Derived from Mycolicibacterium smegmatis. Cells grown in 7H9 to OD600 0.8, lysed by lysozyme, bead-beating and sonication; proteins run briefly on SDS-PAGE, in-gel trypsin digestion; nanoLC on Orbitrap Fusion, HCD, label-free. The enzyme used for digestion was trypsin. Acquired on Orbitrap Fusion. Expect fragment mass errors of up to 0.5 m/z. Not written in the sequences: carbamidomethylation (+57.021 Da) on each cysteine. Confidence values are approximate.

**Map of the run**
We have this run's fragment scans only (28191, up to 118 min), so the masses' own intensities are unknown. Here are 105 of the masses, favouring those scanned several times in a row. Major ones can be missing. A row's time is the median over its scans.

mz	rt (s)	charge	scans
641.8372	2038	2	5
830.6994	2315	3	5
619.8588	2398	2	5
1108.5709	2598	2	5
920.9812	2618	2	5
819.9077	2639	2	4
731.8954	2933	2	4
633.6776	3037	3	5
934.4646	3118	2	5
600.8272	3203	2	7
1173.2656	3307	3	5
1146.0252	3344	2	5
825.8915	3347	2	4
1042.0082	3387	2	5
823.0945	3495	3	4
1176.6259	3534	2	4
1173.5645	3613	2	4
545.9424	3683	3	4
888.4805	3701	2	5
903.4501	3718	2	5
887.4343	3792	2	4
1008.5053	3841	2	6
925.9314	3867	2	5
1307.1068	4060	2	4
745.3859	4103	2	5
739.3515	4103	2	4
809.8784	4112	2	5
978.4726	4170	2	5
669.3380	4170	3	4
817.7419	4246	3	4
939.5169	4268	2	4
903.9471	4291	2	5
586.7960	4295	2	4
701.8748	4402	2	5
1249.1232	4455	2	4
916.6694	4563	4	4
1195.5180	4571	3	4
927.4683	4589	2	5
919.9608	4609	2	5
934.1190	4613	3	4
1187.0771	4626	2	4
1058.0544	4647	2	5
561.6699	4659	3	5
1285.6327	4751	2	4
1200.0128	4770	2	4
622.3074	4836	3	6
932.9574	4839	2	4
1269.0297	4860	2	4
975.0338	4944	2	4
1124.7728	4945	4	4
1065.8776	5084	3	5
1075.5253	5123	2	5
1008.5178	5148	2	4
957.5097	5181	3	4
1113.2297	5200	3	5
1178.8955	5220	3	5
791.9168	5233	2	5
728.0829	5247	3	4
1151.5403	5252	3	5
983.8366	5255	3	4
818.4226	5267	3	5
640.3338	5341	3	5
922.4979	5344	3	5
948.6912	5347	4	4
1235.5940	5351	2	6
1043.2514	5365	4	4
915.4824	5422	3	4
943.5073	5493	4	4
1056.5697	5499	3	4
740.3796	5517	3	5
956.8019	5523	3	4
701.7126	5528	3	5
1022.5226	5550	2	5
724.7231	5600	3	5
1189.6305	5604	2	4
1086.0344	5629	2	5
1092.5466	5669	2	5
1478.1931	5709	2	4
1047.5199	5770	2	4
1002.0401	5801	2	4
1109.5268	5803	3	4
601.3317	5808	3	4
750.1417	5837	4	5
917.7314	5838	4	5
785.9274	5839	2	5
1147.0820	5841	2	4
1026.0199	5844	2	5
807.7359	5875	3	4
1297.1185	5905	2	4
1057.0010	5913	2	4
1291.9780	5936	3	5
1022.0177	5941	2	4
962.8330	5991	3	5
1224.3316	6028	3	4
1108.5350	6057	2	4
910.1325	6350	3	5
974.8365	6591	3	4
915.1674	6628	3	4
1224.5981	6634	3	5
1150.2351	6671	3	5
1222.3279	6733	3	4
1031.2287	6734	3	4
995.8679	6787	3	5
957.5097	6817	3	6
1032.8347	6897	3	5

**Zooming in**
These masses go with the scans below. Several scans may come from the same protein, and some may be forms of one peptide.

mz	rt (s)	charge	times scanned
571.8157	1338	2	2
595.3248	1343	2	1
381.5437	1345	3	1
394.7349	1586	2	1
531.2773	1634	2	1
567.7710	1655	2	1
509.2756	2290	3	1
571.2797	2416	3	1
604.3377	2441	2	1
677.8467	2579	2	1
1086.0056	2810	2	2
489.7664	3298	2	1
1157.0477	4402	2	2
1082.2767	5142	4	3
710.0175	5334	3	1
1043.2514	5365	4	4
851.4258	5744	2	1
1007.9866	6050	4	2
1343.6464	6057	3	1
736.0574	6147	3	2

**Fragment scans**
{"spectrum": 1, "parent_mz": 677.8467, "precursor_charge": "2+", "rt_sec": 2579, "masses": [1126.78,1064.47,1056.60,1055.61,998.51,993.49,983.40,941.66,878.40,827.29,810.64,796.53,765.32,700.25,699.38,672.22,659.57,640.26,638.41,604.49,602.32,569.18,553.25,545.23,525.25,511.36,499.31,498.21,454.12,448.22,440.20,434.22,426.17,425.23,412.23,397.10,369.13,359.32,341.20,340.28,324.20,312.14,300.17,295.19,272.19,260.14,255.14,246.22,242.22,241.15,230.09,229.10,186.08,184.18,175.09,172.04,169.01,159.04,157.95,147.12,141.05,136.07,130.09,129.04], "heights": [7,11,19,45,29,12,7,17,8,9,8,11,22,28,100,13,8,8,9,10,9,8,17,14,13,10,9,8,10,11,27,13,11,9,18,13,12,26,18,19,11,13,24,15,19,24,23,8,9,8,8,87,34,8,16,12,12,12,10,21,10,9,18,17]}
Peptide candidates:
1) GGNAGGGGQPGWVLK, 99%
From: Formyl-CoA:oxalate CoA-transferase (frc, I7G1A9)
What each peak is: 129.04 = y1-H2O, 130.09 = y1-NH3, 147.12 = y1, 159.04 = imm(W), 229.10 = b3, 242.22 = y2-H2O, 260.14 = y2, 272.19 = a4, 300.17 = b4, 359.32 = y3, 397.10 = b6-NH3, 454.12 = b7-NH3, 545.23 = y4, 602.32 = y5, 699.38 = y6, 700.25 = y6 13C, 810.64 = y7-NH3, 941.66 = y9, 998.51 = y10, 1055.61 = y11, 1056.60 = y11 13C, 1126.78 = y12

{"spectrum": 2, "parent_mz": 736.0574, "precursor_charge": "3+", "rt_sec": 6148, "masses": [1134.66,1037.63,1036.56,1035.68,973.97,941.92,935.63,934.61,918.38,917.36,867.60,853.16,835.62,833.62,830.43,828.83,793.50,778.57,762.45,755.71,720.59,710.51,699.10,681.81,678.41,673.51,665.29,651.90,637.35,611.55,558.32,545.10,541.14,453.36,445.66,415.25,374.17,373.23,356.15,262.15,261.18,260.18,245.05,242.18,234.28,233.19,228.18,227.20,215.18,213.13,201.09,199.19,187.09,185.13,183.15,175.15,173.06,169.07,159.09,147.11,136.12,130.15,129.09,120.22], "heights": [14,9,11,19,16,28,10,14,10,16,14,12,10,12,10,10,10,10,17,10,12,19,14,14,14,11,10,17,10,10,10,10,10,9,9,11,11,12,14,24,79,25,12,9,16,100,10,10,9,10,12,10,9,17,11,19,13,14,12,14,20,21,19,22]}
Peptide candidates:
1) IFIVDEAHM[+15.9949]VTTAGFNALLK, 99%
From: DNA polymerase III subunit gamma/tau (dnaX, I7GFL4)
What each peak is: 120.22 = imm(F), 129.09 = y1-H2O, 147.11 = y1, 233.19 = a2, 242.18 = y2-H2O, 260.18 = y2, 261.18 = b2, 373.23 = y3, 558.32 = y5, 678.41 = b12-H2O^2, 762.45 = y7, 833.62 = y8, 867.60 = y16^2, 917.36 = b17^2 or y17^2, 934.61 = y9, 935.63 = y9 13C, 973.97 = b18^2 or y18^2, 1035.68 = y10, 1036.56 = y10 13C, 1134.66 = y11

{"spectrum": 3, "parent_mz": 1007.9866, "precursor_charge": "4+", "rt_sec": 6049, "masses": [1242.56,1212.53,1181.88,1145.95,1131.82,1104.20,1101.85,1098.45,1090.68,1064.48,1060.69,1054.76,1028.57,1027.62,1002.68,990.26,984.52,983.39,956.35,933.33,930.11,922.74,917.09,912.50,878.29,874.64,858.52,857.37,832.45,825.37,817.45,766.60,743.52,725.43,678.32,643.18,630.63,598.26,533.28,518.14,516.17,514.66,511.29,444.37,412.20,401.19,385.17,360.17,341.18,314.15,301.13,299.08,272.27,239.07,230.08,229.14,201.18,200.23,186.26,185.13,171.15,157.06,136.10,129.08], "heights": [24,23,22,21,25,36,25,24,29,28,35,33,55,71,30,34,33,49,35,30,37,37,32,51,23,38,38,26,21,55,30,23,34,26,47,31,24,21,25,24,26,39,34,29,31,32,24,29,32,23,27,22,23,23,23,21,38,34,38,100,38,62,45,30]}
Peptide candidates:
1) IAVEDDPDSPHLLADKIQAVVYVAGAENDASFTEDDAK, 90%
From: Hydrolase (MSMEG_2669, A0QVR8)
What each peak is: 129.08 = y1-H2O, 136.10 = imm(Y), 157.06 = a2, 185.13 = b2, 200.23 = y2-H2O, 643.18 = b6, 678.32 = y6, 825.37 = y7, 912.50 = y8, 983.39 = y9, 984.52 = y9 13C, 1064.48 = b20^2, 1098.45 = y10, 1212.53 = y11

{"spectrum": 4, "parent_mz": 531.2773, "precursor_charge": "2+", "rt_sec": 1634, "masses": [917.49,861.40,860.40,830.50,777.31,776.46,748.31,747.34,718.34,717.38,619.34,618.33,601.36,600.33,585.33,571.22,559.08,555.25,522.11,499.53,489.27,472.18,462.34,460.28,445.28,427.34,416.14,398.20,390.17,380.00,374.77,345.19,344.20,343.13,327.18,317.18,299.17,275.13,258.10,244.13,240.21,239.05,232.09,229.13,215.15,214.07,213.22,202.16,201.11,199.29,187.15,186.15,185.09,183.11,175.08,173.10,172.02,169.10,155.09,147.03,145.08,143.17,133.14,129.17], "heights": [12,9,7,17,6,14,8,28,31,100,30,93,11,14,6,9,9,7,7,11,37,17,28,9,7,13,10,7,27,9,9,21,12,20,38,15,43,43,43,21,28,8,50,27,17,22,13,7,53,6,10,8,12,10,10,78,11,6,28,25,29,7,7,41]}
Peptide candidates:
1) SGSIVEVDQK, 99%
From: Formyl-CoA:oxalate CoA-transferase (frc, I7G1A9)
What each peak is: 129.17 = y1-H2O, 145.08 = b2, 147.03 = y1, 214.07 = b3-H2O, 232.09 = b3, 258.10 = y2-NH3, 275.13 = y2, 317.18 = a4, 327.18 = b4-H2O, 345.19 = b4, 390.17 = y3, 489.27 = y4, 555.25 = b6-H2O, 600.33 = y5-H2O, 618.33 = y5, 619.34 = y5 13C, 717.38 = y6, 718.34 = y6 13C, 830.50 = y7, 917.49 = y8

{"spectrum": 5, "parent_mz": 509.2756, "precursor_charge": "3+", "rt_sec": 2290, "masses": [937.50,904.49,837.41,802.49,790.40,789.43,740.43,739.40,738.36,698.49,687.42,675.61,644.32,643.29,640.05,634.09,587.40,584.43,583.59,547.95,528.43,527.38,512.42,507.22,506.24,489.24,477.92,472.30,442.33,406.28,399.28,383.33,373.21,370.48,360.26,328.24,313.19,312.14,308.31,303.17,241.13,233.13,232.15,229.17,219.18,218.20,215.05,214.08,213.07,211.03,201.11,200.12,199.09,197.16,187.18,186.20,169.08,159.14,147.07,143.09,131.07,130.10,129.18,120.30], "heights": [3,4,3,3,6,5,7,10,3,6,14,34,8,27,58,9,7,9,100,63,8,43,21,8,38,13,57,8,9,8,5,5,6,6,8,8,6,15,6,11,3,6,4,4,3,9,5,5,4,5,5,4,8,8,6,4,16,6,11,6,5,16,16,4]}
Peptide candidates:
1) RFSDHPVDVLAAAK, 99%
From: Probable enoyl-CoA hydratase EchA17 (echA17, I7FF54)
What each peak is: 129.18 = a1 or y1-H2O, 147.07 = y1, 201.11 = y2-NH3, 218.20 = y2, 360.26 = y4, 373.21 = b3-H2O, 442.33 = y9^2, 477.92 = b8^2, 489.24 = b4-NH3, 506.24 = b4, 507.22 = b4 13C, 527.38 = b9^2, 583.59 = b10^2, 643.29 = b5, 644.32 = b5 13C, 687.42 = y7

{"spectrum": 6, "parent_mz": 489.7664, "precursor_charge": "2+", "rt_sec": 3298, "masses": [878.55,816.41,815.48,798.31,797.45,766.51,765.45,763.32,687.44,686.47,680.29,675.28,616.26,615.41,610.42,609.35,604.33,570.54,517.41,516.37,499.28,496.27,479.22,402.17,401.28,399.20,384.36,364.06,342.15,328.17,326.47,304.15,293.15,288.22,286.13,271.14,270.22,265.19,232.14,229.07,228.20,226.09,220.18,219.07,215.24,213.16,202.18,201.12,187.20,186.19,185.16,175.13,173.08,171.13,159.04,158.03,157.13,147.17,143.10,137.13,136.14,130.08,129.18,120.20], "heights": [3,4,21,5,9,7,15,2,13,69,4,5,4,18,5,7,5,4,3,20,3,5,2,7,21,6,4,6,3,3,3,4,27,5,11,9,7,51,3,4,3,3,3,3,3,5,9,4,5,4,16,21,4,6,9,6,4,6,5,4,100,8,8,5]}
Peptide candidates:
1) YEAVDILR, 99%
From: Formyl-CoA:oxalate CoA-transferase (frc, I7G1A9)
What each peak is: 157.13 = y1-H2O, 175.13 = y1, 265.19 = a2, 270.22 = y2-H2O, 271.14 = y2-NH3, 288.22 = y2, 293.15 = b2, 384.36 = y3-NH3, 401.28 = y3, 402.17 = y3 13C, 499.28 = y4-NH3, 516.37 = y4, 517.41 = y4 13C, 615.41 = y5, 616.26 = y5 13C, 686.47 = y6, 687.44 = y6 13C, 797.45 = y7-H2O, 798.31 = y7-H2O 13C, 815.48 = y7, 816.41 = y7 13C

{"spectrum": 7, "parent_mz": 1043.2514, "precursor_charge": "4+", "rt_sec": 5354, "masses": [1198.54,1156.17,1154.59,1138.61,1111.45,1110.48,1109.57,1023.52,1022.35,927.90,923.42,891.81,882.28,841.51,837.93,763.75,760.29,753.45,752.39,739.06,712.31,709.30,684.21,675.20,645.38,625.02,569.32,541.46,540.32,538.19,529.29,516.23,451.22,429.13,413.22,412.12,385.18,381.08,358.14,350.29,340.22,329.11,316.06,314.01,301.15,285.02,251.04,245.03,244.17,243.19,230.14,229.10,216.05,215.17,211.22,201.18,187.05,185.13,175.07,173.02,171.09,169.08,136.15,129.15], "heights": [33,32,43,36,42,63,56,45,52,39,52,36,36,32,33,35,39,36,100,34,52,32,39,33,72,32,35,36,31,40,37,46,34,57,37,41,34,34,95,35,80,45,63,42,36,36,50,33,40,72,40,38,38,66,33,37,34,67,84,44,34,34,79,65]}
Peptide candidates:
1) LEDALSGASVEHTIEFYPAGHGFAVPDHLSVYDEAAAQR, 90%
From: Hydrolase (MSMEG_2669, A0QVR8)
What each peak is: 136.15 = imm(Y), 175.07 = y1, 215.17 = a2, 243.19 = b2, 358.14 = b3, 429.13 = b4, 516.23 = y5, 645.38 = y6, 760.29 = y7, 923.42 = y8, 1022.35 = y9, 1109.57 = y10, 1154.59 = y22^2

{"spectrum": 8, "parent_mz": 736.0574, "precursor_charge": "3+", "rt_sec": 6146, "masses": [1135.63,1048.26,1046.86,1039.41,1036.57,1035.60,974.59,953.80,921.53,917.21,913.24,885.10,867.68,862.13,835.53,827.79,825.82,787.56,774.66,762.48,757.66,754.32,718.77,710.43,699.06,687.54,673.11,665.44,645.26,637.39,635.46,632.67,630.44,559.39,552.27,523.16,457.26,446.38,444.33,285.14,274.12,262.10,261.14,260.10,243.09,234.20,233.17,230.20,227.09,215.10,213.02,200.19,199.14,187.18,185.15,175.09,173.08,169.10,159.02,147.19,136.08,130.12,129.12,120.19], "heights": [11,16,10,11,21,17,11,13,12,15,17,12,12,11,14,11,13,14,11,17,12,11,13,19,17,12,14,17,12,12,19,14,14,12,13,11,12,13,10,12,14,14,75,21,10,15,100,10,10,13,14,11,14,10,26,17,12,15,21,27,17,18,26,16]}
Same precursor as scan 2 and at about the same time. The peaks in common include that scan's b2, y1, y2, y7, y10 and y16^2.
Peptide candidates:
1) IFIVDEAHM[+15.9949]VTTAGFNALLK, 99%
From: DNA polymerase III subunit gamma/tau (dnaX, I7GFL4)
What each peak is: 120.19 = imm(F), 129.12 = y1-H2O, 147.19 = y1, 187.18 = y3^2, 233.17 = a2, 243.09 = b2-H2O or y2-NH3, 260.10 = y2, 261.14 = b2, 444.33 = y4, 687.54 = b12^2, 762.48 = y7, 867.68 = y16^2, 917.21 = y17^2, 1035.60 = y10

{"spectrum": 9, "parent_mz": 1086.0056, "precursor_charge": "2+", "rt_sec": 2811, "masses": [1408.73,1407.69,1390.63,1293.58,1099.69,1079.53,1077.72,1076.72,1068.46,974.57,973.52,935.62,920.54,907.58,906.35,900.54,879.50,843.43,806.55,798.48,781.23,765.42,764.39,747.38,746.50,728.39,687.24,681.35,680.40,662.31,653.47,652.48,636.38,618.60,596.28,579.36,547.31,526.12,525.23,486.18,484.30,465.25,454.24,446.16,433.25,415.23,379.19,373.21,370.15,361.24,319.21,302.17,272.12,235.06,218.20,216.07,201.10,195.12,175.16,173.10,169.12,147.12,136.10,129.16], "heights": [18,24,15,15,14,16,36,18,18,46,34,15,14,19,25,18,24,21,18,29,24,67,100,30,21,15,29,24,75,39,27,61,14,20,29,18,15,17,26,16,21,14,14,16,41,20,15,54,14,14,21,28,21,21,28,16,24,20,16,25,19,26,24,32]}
Peptide candidates:
1) TAEAIGHPEWAEDPAYNTAK, 99%
From: Formyl-CoA:oxalate CoA-transferase (frc, I7G1A9)
What each peak is: 129.16 = y1-H2O, 136.10 = imm(Y), 147.12 = y1, 173.10 = b2, 201.10 = y2-NH3, 218.20 = y2, 302.17 = b3, 319.21 = y3, 373.21 = b4, 415.23 = y4-H2O, 433.25 = y4, 486.18 = b5, 525.23 = b6-H2O, 579.36 = y5-NH3, 596.28 = y5, 662.31 = b7-H2O, 680.40 = b7, 681.35 = b7 13C, 746.50 = y13^2, 747.38 = y7-NH3, 764.39 = y7, 843.43 = y15^2, 879.50 = y8, 906.35 = b9, 935.62 = y17^2, 1079.53 = y10, 1407.69 = b13, 1408.73 = b13 13C

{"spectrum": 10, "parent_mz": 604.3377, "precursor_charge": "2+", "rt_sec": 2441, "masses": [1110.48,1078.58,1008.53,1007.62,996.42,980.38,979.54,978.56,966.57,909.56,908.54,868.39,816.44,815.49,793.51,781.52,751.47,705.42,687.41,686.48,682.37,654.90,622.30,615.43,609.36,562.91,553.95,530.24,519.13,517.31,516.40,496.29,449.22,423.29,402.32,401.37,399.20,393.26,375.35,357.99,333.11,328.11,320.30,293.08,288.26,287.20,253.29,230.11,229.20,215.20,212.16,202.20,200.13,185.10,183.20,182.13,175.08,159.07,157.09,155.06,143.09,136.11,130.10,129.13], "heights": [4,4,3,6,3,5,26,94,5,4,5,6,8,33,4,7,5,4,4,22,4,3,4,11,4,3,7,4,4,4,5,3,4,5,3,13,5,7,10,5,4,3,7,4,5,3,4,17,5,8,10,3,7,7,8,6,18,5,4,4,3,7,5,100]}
Compared with scan 6, this peptide measures about 229.14 Da heavier. Shared peaks include that scan's y1, y2, y3, y4, y5, y6 and y7.
Peptide candidates:
1) TKYEAVDILR, 99%
From: Formyl-CoA:oxalate CoA-transferase (frc, I7G1A9)
What each peak is: 136.11 = imm(Y), 157.09 = y1-H2O, 175.08 = y1, 202.20 = a2, 212.16 = b2-H2O, 230.11 = b2, 288.26 = y2, 375.35 = b3-H2O, 393.26 = b3, 401.37 = y3, 402.32 = y3 13C, 516.40 = y4, 553.95 = y9^2, 615.43 = y5, 686.48 = y6, 687.41 = y6 13C, 815.49 = y7, 816.44 = y7 13C, 978.56 = y8, 979.54 = y8 13C

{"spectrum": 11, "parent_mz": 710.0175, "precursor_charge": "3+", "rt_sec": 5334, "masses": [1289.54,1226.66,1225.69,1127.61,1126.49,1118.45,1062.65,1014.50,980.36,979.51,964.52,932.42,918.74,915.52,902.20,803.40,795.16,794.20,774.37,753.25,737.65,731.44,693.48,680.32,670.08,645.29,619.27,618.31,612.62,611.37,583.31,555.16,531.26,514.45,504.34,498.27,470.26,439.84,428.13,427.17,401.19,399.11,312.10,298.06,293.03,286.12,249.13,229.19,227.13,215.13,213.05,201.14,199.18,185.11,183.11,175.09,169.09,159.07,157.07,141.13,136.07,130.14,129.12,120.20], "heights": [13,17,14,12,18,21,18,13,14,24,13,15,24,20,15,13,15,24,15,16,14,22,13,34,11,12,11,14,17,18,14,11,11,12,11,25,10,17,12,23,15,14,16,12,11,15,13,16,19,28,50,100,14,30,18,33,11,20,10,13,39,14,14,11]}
Peptide candidates:
1) DIPDVDALYFTM[+15.9949]LNSNKR, 99%
From: Formyl-CoA:oxalate CoA-transferase (frc, I7G1A9)
What each peak is: 120.20 = imm(F), 136.07 = imm(Y), 157.07 = y1-H2O, 175.09 = y1, 201.14 = a2, 229.19 = b2, 286.12 = y2-NH3, 439.84 = y7^2, 504.34 = y4, 618.31 = y5, 645.29 = y10^2, 731.44 = y6, 737.65 = y12^2, 902.20 = y15^2, 979.51 = y8, 980.36 = y8 13C, 1126.49 = y9, 1127.61 = y9 13C, 1289.54 = y10

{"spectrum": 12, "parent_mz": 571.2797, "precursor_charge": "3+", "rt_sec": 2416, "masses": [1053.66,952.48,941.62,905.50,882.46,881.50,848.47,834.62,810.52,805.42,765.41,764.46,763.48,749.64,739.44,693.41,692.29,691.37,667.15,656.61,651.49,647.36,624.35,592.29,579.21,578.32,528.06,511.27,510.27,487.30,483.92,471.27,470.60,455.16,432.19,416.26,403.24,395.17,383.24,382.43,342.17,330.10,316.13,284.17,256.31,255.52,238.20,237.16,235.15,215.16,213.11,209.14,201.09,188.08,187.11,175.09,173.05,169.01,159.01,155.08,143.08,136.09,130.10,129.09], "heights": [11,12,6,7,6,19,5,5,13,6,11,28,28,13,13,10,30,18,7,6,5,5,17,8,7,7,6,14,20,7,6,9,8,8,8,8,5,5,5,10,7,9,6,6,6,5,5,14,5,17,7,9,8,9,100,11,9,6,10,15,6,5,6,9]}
Peptide candidates:
1) TLDAEETAAADHALQR, 99%
From: Probable enoyl-CoA hydratase EchA17 (echA17, I7FF54)
What each peak is: 175.09 = y1, 187.11 = a2, 215.16 = b2, 330.10 = b3, 624.35 = y5, 647.36 = y12-H2O^2, 692.29 = y13^2, 739.44 = y6, 749.64 = y14^2, 810.52 = y7, 881.50 = y8, 882.46 = y8 13C, 952.48 = y9, 1053.66 = y10

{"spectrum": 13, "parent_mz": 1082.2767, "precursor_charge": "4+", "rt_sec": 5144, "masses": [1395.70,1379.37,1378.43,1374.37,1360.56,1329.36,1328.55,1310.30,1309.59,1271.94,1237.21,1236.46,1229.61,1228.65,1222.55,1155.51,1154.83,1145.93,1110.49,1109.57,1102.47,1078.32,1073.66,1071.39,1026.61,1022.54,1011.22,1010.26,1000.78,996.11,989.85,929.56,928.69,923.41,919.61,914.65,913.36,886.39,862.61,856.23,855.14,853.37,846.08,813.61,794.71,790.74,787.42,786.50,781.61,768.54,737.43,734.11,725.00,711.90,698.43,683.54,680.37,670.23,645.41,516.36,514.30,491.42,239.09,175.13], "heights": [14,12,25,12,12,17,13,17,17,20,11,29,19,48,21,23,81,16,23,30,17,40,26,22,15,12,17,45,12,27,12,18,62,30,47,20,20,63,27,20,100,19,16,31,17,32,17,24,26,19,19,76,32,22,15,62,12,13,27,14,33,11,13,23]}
Relative to scan 7, this peptide measures about 156.10 Da heavier. Recurring here: scan 7's y1, y5, y6, y8, y9, y10 and y22^2. Shifted by that mass: scan 7's b3 to 514.30 (b4 here).
Peptide candidates:
1) RLEDALSGASVEHTIEFYPAGHGFAVPDHLSVYDEAAAQR, 99%
From: Hydrolase (MSMEG_2669, A0QVR8)
What each peak is: 175.13 = y1, 514.30 = b4, 516.36 = y5, 645.41 = y6, 680.37 = b6-H2O or y12^2, 683.54 = b13^2, 698.43 = b6, 734.11 = b14^2, 786.50 = y14^2, 790.74 = b15^2, 794.71 = b22^3, 813.61 = b23^3, 855.14 = b16^2, 886.39 = b25^3, 913.36 = b9 or b26-H2O^3, 919.61 = b26^3 or b17-H2O^2, 923.41 = y8, 928.69 = b17^2, 1010.26 = b18^2, 1022.54 = y9, 1102.47 = b31^3, 1109.57 = y10, 1110.49 = y10 13C, 1154.83 = y22^2, 1222.55 = y11, 1228.65 = b12, 1229.61 = b12 13C, 1236.46 = y23^2, 1271.94 = y36^3, 1309.59 = y24^2, 1328.55 = b25^2, 1374.37 = y25^2, 1378.43 = b26^2

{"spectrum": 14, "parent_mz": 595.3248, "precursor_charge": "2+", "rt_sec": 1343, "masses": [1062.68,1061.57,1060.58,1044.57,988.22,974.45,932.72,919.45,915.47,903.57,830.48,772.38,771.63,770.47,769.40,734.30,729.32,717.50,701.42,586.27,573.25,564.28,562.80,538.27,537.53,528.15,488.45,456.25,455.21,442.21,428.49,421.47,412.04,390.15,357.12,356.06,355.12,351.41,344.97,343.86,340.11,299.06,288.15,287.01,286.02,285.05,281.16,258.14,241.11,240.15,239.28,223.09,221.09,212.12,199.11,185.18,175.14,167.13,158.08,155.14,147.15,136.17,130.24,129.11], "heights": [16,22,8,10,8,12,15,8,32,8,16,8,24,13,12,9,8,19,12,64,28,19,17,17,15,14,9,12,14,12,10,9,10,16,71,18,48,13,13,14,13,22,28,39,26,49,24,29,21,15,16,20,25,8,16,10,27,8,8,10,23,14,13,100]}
Compared with scan 4, this peptide measures about 128.10 Da heavier. Recurring here: that scan's y1, y3, y6 and y7.
Peptide candidates:
1) KSGSIVEVDQK, 99%
From: Formyl-CoA:oxalate CoA-transferase (frc, I7G1A9)
What each peak is: 129.11 = y1-H2O, 147.15 = y1, 199.11 = b2-NH3, 258.14 = y2-NH3, 287.01 = b6^2, 390.15 = y3, 455.21 = b5-H2O, 586.27 = parent-H2O^2, 701.42 = b7, 717.50 = y6, 772.38 = a8, 830.48 = y7, 915.47 = b9, 974.45 = y9, 1044.57 = y10-NH3, 1061.57 = y10, 1062.68 = y10 13C

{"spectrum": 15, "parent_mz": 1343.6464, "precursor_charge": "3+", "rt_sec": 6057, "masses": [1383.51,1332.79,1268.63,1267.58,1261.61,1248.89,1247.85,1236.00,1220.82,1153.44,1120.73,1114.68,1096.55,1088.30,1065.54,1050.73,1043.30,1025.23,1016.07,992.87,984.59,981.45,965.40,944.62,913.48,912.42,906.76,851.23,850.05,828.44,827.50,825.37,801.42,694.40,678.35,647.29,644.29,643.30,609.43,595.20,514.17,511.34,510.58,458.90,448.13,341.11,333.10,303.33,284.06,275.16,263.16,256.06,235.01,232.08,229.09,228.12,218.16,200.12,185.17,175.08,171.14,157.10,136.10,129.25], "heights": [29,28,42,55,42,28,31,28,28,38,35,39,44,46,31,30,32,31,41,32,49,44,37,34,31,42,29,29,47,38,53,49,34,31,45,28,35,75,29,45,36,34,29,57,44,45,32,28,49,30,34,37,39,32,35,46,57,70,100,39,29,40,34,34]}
The same neutral mass as scan 3, in a different charge state and at about the same time. The peaks in common include scan 3's b2, b6, y6, y7 and y8.
Peptide candidates:
1) IAVEDDPDSPHLLADKIQAVVYVAGAENDASFTEDDAK, 90%
From: Hydrolase (MSMEG_2669, A0QVR8)
What each peak is: 136.10 = imm(Y), 157.10 = a2, 185.17 = b2, 200.12 = y2-H2O, 218.16 = y2, 333.10 = y3, 448.13 = y4, 643.30 = b6, 644.29 = b6 13C, 678.35 = y6, 825.37 = y7, 906.76 = b17-H2O^2, 912.42 = y8, 913.48 = y8 13C, 1220.82 = y23^2

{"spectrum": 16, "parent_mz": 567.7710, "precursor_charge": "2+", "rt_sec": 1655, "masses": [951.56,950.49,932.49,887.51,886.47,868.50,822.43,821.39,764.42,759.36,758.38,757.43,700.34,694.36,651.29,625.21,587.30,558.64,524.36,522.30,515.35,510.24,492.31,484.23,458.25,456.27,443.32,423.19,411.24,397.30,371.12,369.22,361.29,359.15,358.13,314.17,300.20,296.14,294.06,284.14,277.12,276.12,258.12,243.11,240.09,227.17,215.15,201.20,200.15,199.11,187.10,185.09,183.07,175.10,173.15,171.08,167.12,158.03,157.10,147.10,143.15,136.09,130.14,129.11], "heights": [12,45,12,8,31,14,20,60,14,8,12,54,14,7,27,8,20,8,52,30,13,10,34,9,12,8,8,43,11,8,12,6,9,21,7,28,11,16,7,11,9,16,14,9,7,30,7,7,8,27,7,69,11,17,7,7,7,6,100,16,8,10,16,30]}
Peptide candidates:
1) SPEGLEVM[+15.9949]EK, 99%
From: Formyl-CoA:oxalate CoA-transferase (frc, I7G1A9)
What each peak is: 129.11 = y1-H2O, 147.10 = y1, 157.10 = a2, 167.12 = b2-H2O, 185.09 = b2, 258.12 = y2-H2O, 276.12 = y2, 296.14 = b3-H2O, 314.17 = b3, 371.12 = b4, 411.24 = y7^2, 423.19 = y3, 456.27 = a5, 484.23 = b5, 522.30 = y4, 524.36 = y9^2, 558.64 = parent-H2O^2, 651.29 = y5, 694.36 = b7-H2O, 764.42 = y6, 821.39 = y7, 822.43 = y7 13C, 950.49 = y8, 951.56 = y8 13C

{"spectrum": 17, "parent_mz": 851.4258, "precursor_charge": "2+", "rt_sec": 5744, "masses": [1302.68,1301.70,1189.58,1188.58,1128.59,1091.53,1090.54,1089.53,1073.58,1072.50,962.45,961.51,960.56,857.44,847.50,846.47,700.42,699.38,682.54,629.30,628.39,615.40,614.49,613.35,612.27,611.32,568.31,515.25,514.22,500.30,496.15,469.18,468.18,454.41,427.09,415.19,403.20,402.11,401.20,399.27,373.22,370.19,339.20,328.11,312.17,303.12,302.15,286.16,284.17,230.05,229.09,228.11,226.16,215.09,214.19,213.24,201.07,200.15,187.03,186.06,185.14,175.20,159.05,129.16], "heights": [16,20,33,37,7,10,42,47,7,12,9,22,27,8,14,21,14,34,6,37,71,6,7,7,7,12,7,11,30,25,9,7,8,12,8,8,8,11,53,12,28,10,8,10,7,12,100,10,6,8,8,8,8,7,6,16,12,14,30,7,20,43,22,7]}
Peptide candidates:
1) DADVLVENFAPGALDR, 99%
From: Formyl-CoA:oxalate CoA-transferase (frc, I7G1A9)
What each peak is: 159.05 = a2, 175.20 = y1, 187.03 = b2, 284.17 = b3-H2O, 302.15 = b3, 373.22 = a4, 401.20 = b4, 402.11 = b4 13C, 403.20 = y3, 496.15 = b5-H2O, 514.22 = b5, 515.25 = b5 13C, 611.32 = y6-NH3, 613.35 = b6, 628.39 = y6, 629.30 = y6 13C, 699.38 = y7, 700.42 = y7 13C, 846.47 = y8, 847.50 = y8 13C, 960.56 = y9, 1072.50 = y10-NH3, 1073.58 = y10-NH3 13C, 1089.53 = y10, 1188.58 = y11, 1189.58 = y11 13C, 1301.70 = y12, 1302.68 = y12 13C

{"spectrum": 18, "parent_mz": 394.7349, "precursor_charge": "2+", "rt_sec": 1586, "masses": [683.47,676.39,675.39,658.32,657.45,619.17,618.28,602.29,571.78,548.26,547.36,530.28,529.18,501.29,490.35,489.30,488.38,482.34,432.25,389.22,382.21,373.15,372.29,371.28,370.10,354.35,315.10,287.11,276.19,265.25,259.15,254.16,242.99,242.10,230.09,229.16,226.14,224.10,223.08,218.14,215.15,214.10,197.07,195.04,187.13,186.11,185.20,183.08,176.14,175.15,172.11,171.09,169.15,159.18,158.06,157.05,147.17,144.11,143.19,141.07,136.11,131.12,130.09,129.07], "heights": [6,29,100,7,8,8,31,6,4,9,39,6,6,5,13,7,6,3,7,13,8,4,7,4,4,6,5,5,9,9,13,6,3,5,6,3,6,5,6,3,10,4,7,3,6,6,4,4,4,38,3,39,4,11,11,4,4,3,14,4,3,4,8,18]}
Peptide candidates:
1) LGAGTLTR, 99%
From: DNA polymerase III subunit gamma/tau (dnaX, I7GFL4)
What each peak is: 143.19 = a2, 158.06 = y1-NH3, 171.09 = b2, 175.15 = y1, 214.10 = a3, 242.10 = b3, 259.15 = y2-NH3, 265.25 = y5-H2O^2, 276.19 = y2, 371.28 = y3-H2O, 382.21 = b5-H2O, 389.22 = y3, 490.35 = y4, 530.28 = y5-NH3, 547.36 = y5, 548.26 = y5 13C, 618.28 = y6, 619.17 = y6 13C, 657.45 = y7-H2O, 675.39 = y7, 676.39 = y7 13C

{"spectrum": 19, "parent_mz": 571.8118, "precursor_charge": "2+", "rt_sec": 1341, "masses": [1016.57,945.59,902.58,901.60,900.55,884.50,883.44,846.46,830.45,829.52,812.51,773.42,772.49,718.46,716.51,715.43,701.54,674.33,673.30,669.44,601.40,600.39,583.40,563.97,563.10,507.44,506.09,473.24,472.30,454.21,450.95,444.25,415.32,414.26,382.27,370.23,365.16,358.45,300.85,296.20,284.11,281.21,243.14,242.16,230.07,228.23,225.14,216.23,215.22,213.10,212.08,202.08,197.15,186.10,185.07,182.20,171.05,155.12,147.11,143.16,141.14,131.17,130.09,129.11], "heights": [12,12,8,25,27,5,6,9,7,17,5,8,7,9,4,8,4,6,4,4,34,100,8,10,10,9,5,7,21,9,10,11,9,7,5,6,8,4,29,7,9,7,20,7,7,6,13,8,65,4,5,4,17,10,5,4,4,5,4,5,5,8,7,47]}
Peptide candidates:
1) ELANDPSLRK, 99%
From: Formyl-CoA:oxalate CoA-transferase (frc, I7G1A9)
What each peak is: 129.11 = y1-H2O, 147.11 = y1, 215.22 = a2, 225.14 = b2-H2O, 243.14 = b2, 296.20 = b3-H2O, 300.85 = y5^2, 358.45 = y6^2, 415.32 = y7^2, 450.95 = y8^2, 507.44 = y9^2, 563.10 = parent-H2O^2, 583.40 = y5-NH3, 600.39 = y5, 601.40 = y5 13C, 715.43 = y6, 716.51 = y6 13C, 829.52 = y7, 830.45 = y7 13C, 883.44 = y8-NH3, 900.55 = y8

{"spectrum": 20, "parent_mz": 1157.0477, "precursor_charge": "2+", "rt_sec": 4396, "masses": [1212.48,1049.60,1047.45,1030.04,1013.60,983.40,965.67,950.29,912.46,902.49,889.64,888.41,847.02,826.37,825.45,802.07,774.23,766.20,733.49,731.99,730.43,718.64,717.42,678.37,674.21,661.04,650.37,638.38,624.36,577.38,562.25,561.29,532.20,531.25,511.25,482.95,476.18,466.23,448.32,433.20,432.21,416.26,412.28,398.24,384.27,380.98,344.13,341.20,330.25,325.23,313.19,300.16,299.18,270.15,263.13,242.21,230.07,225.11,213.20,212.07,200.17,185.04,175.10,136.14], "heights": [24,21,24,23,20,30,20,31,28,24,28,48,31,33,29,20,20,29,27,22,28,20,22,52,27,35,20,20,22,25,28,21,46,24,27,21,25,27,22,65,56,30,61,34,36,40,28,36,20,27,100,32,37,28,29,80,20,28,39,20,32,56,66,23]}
Compared with scan 3, this peptide measures about 1715.84 Da lighter. Recurring here: scan 3's y6, y7, y8, y9 and y11.
Peptide candidates:
1) IQAVVYVAGAENDASFTEDDAK, 99%
From: Hydrolase (MSMEG_2669, A0QVR8)
What each peak is: 136.14 = imm(Y), 200.17 = y2-H2O, 225.11 = b2-NH3, 242.21 = b2, 313.19 = b3, 384.27 = a4, 412.28 = b4, 448.32 = y4, 511.25 = b5, 577.38 = y5, 678.37 = y6, 825.45 = y7, 912.46 = y8, 983.40 = y9, 1212.48 = y11

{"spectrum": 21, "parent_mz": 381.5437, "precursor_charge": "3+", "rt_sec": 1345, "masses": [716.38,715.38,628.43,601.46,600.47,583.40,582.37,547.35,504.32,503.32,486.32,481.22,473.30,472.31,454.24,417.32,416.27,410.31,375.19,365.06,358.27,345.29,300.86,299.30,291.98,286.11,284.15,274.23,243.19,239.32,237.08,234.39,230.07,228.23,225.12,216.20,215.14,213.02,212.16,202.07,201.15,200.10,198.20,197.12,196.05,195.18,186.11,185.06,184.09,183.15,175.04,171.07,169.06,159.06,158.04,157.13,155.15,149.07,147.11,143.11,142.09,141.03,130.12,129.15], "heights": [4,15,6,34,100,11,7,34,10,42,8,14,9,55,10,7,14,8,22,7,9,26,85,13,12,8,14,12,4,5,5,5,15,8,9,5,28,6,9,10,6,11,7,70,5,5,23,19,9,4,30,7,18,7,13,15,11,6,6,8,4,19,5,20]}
Same neutral mass as scan 19, in a different charge state and at about the same time. Recurring here: that scan's b2, y1, y5, y5^2, y6 and y6^2.
Peptide candidates:
1) ELANDPSLRK, 99%
From: Formyl-CoA:oxalate CoA-transferase (frc, I7G1A9)
What each peak is: 129.15 = y1-H2O, 147.11 = y1, 215.14 = a2, 225.12 = b2-H2O, 243.19 = b2, 286.11 = a3 or y2-NH3, 300.86 = y5^2, 358.27 = y6^2, 416.27 = y3, 486.32 = y4-NH3, 503.32 = y4, 504.32 = y4 13C, 600.47 = y5, 601.46 = y5 13C, 715.38 = y6, 716.38 = y6 13C

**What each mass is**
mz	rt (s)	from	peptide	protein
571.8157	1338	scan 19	ELANDPSLRK	frc
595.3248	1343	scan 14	KSGSIVEVDQK	frc
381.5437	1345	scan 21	ELANDPSLRK	frc
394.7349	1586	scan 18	LGAGTLTR	dnaX
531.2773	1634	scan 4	SGSIVEVDQK	frc
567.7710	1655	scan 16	SPEGLEVM[+15.9949]EK	frc
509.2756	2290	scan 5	RFSDHPVDVLAAAK	echA17
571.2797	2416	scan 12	TLDAEETAAADHALQR	echA17
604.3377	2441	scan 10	TKYEAVDILR	frc
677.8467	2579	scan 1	GGNAGGGGQPGWVLK	frc
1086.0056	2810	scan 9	TAEAIGHPEWAEDPAYNTAK	frc
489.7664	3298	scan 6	YEAVDILR	frc
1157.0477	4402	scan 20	IQAVVYVAGAENDASFTEDDAK	Hydrolase (A0QVR8)
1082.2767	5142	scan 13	RLEDALSGASVEHTIEFYPAGHGFAVPDHLSVYDEAAAQR	Hydrolase (A0QVR8)
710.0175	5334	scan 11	DIPDVDALYFTM[+15.9949]LNSNKR	frc
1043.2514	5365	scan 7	LEDALSGASVEHTIEFYPAGHGFAVPDHLSVYDEAAAQR	Hydrolase (A0QVR8)
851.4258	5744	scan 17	DADVLVENFAPGALDR	frc
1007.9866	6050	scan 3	IAVEDDPDSPHLLADKIQAVVYVAGAENDASFTEDDAK	Hydrolase (A0QVR8)
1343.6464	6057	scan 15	IAVEDDPDSPHLLADKIQAVVYVAGAENDASFTEDDAK	Hydrolase (A0QVR8)
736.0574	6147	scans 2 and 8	IFIVDEAHM[+15.9949]VTTAGFNALLK	dnaX

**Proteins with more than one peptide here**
- Scans 1, 4, 6, 9, 10, 11, 14, 16, 17, 19 and 21: 10 peptides of Formyl-CoA:oxalate CoA-transferase (frc, I7G1A9). These scans cover residues 76-93, 101-110, 114-129, 267-281, 305-324, 345-354 and 368-387 of its 444 residues.
- Scans 2, 8 and 18: 2 peptides of DNA polymerase III subunit gamma/tau (dnaX, I7GFL4). These scans cover residues 121-140 and 328-335 of its 665 residues.
- Scans 3, 7, 13, 15 and 20: 4 peptides of Hydrolase (MSMEG_2669, A0QVR8). These scans cover residues 156-233 of its 249 residues.
- Scans 5 and 12: 2 peptides of Probable enoyl-CoA hydratase EchA17 (echA17, I7FF54). These scans cover residues 75-90 and 200-213 of its 235 residues.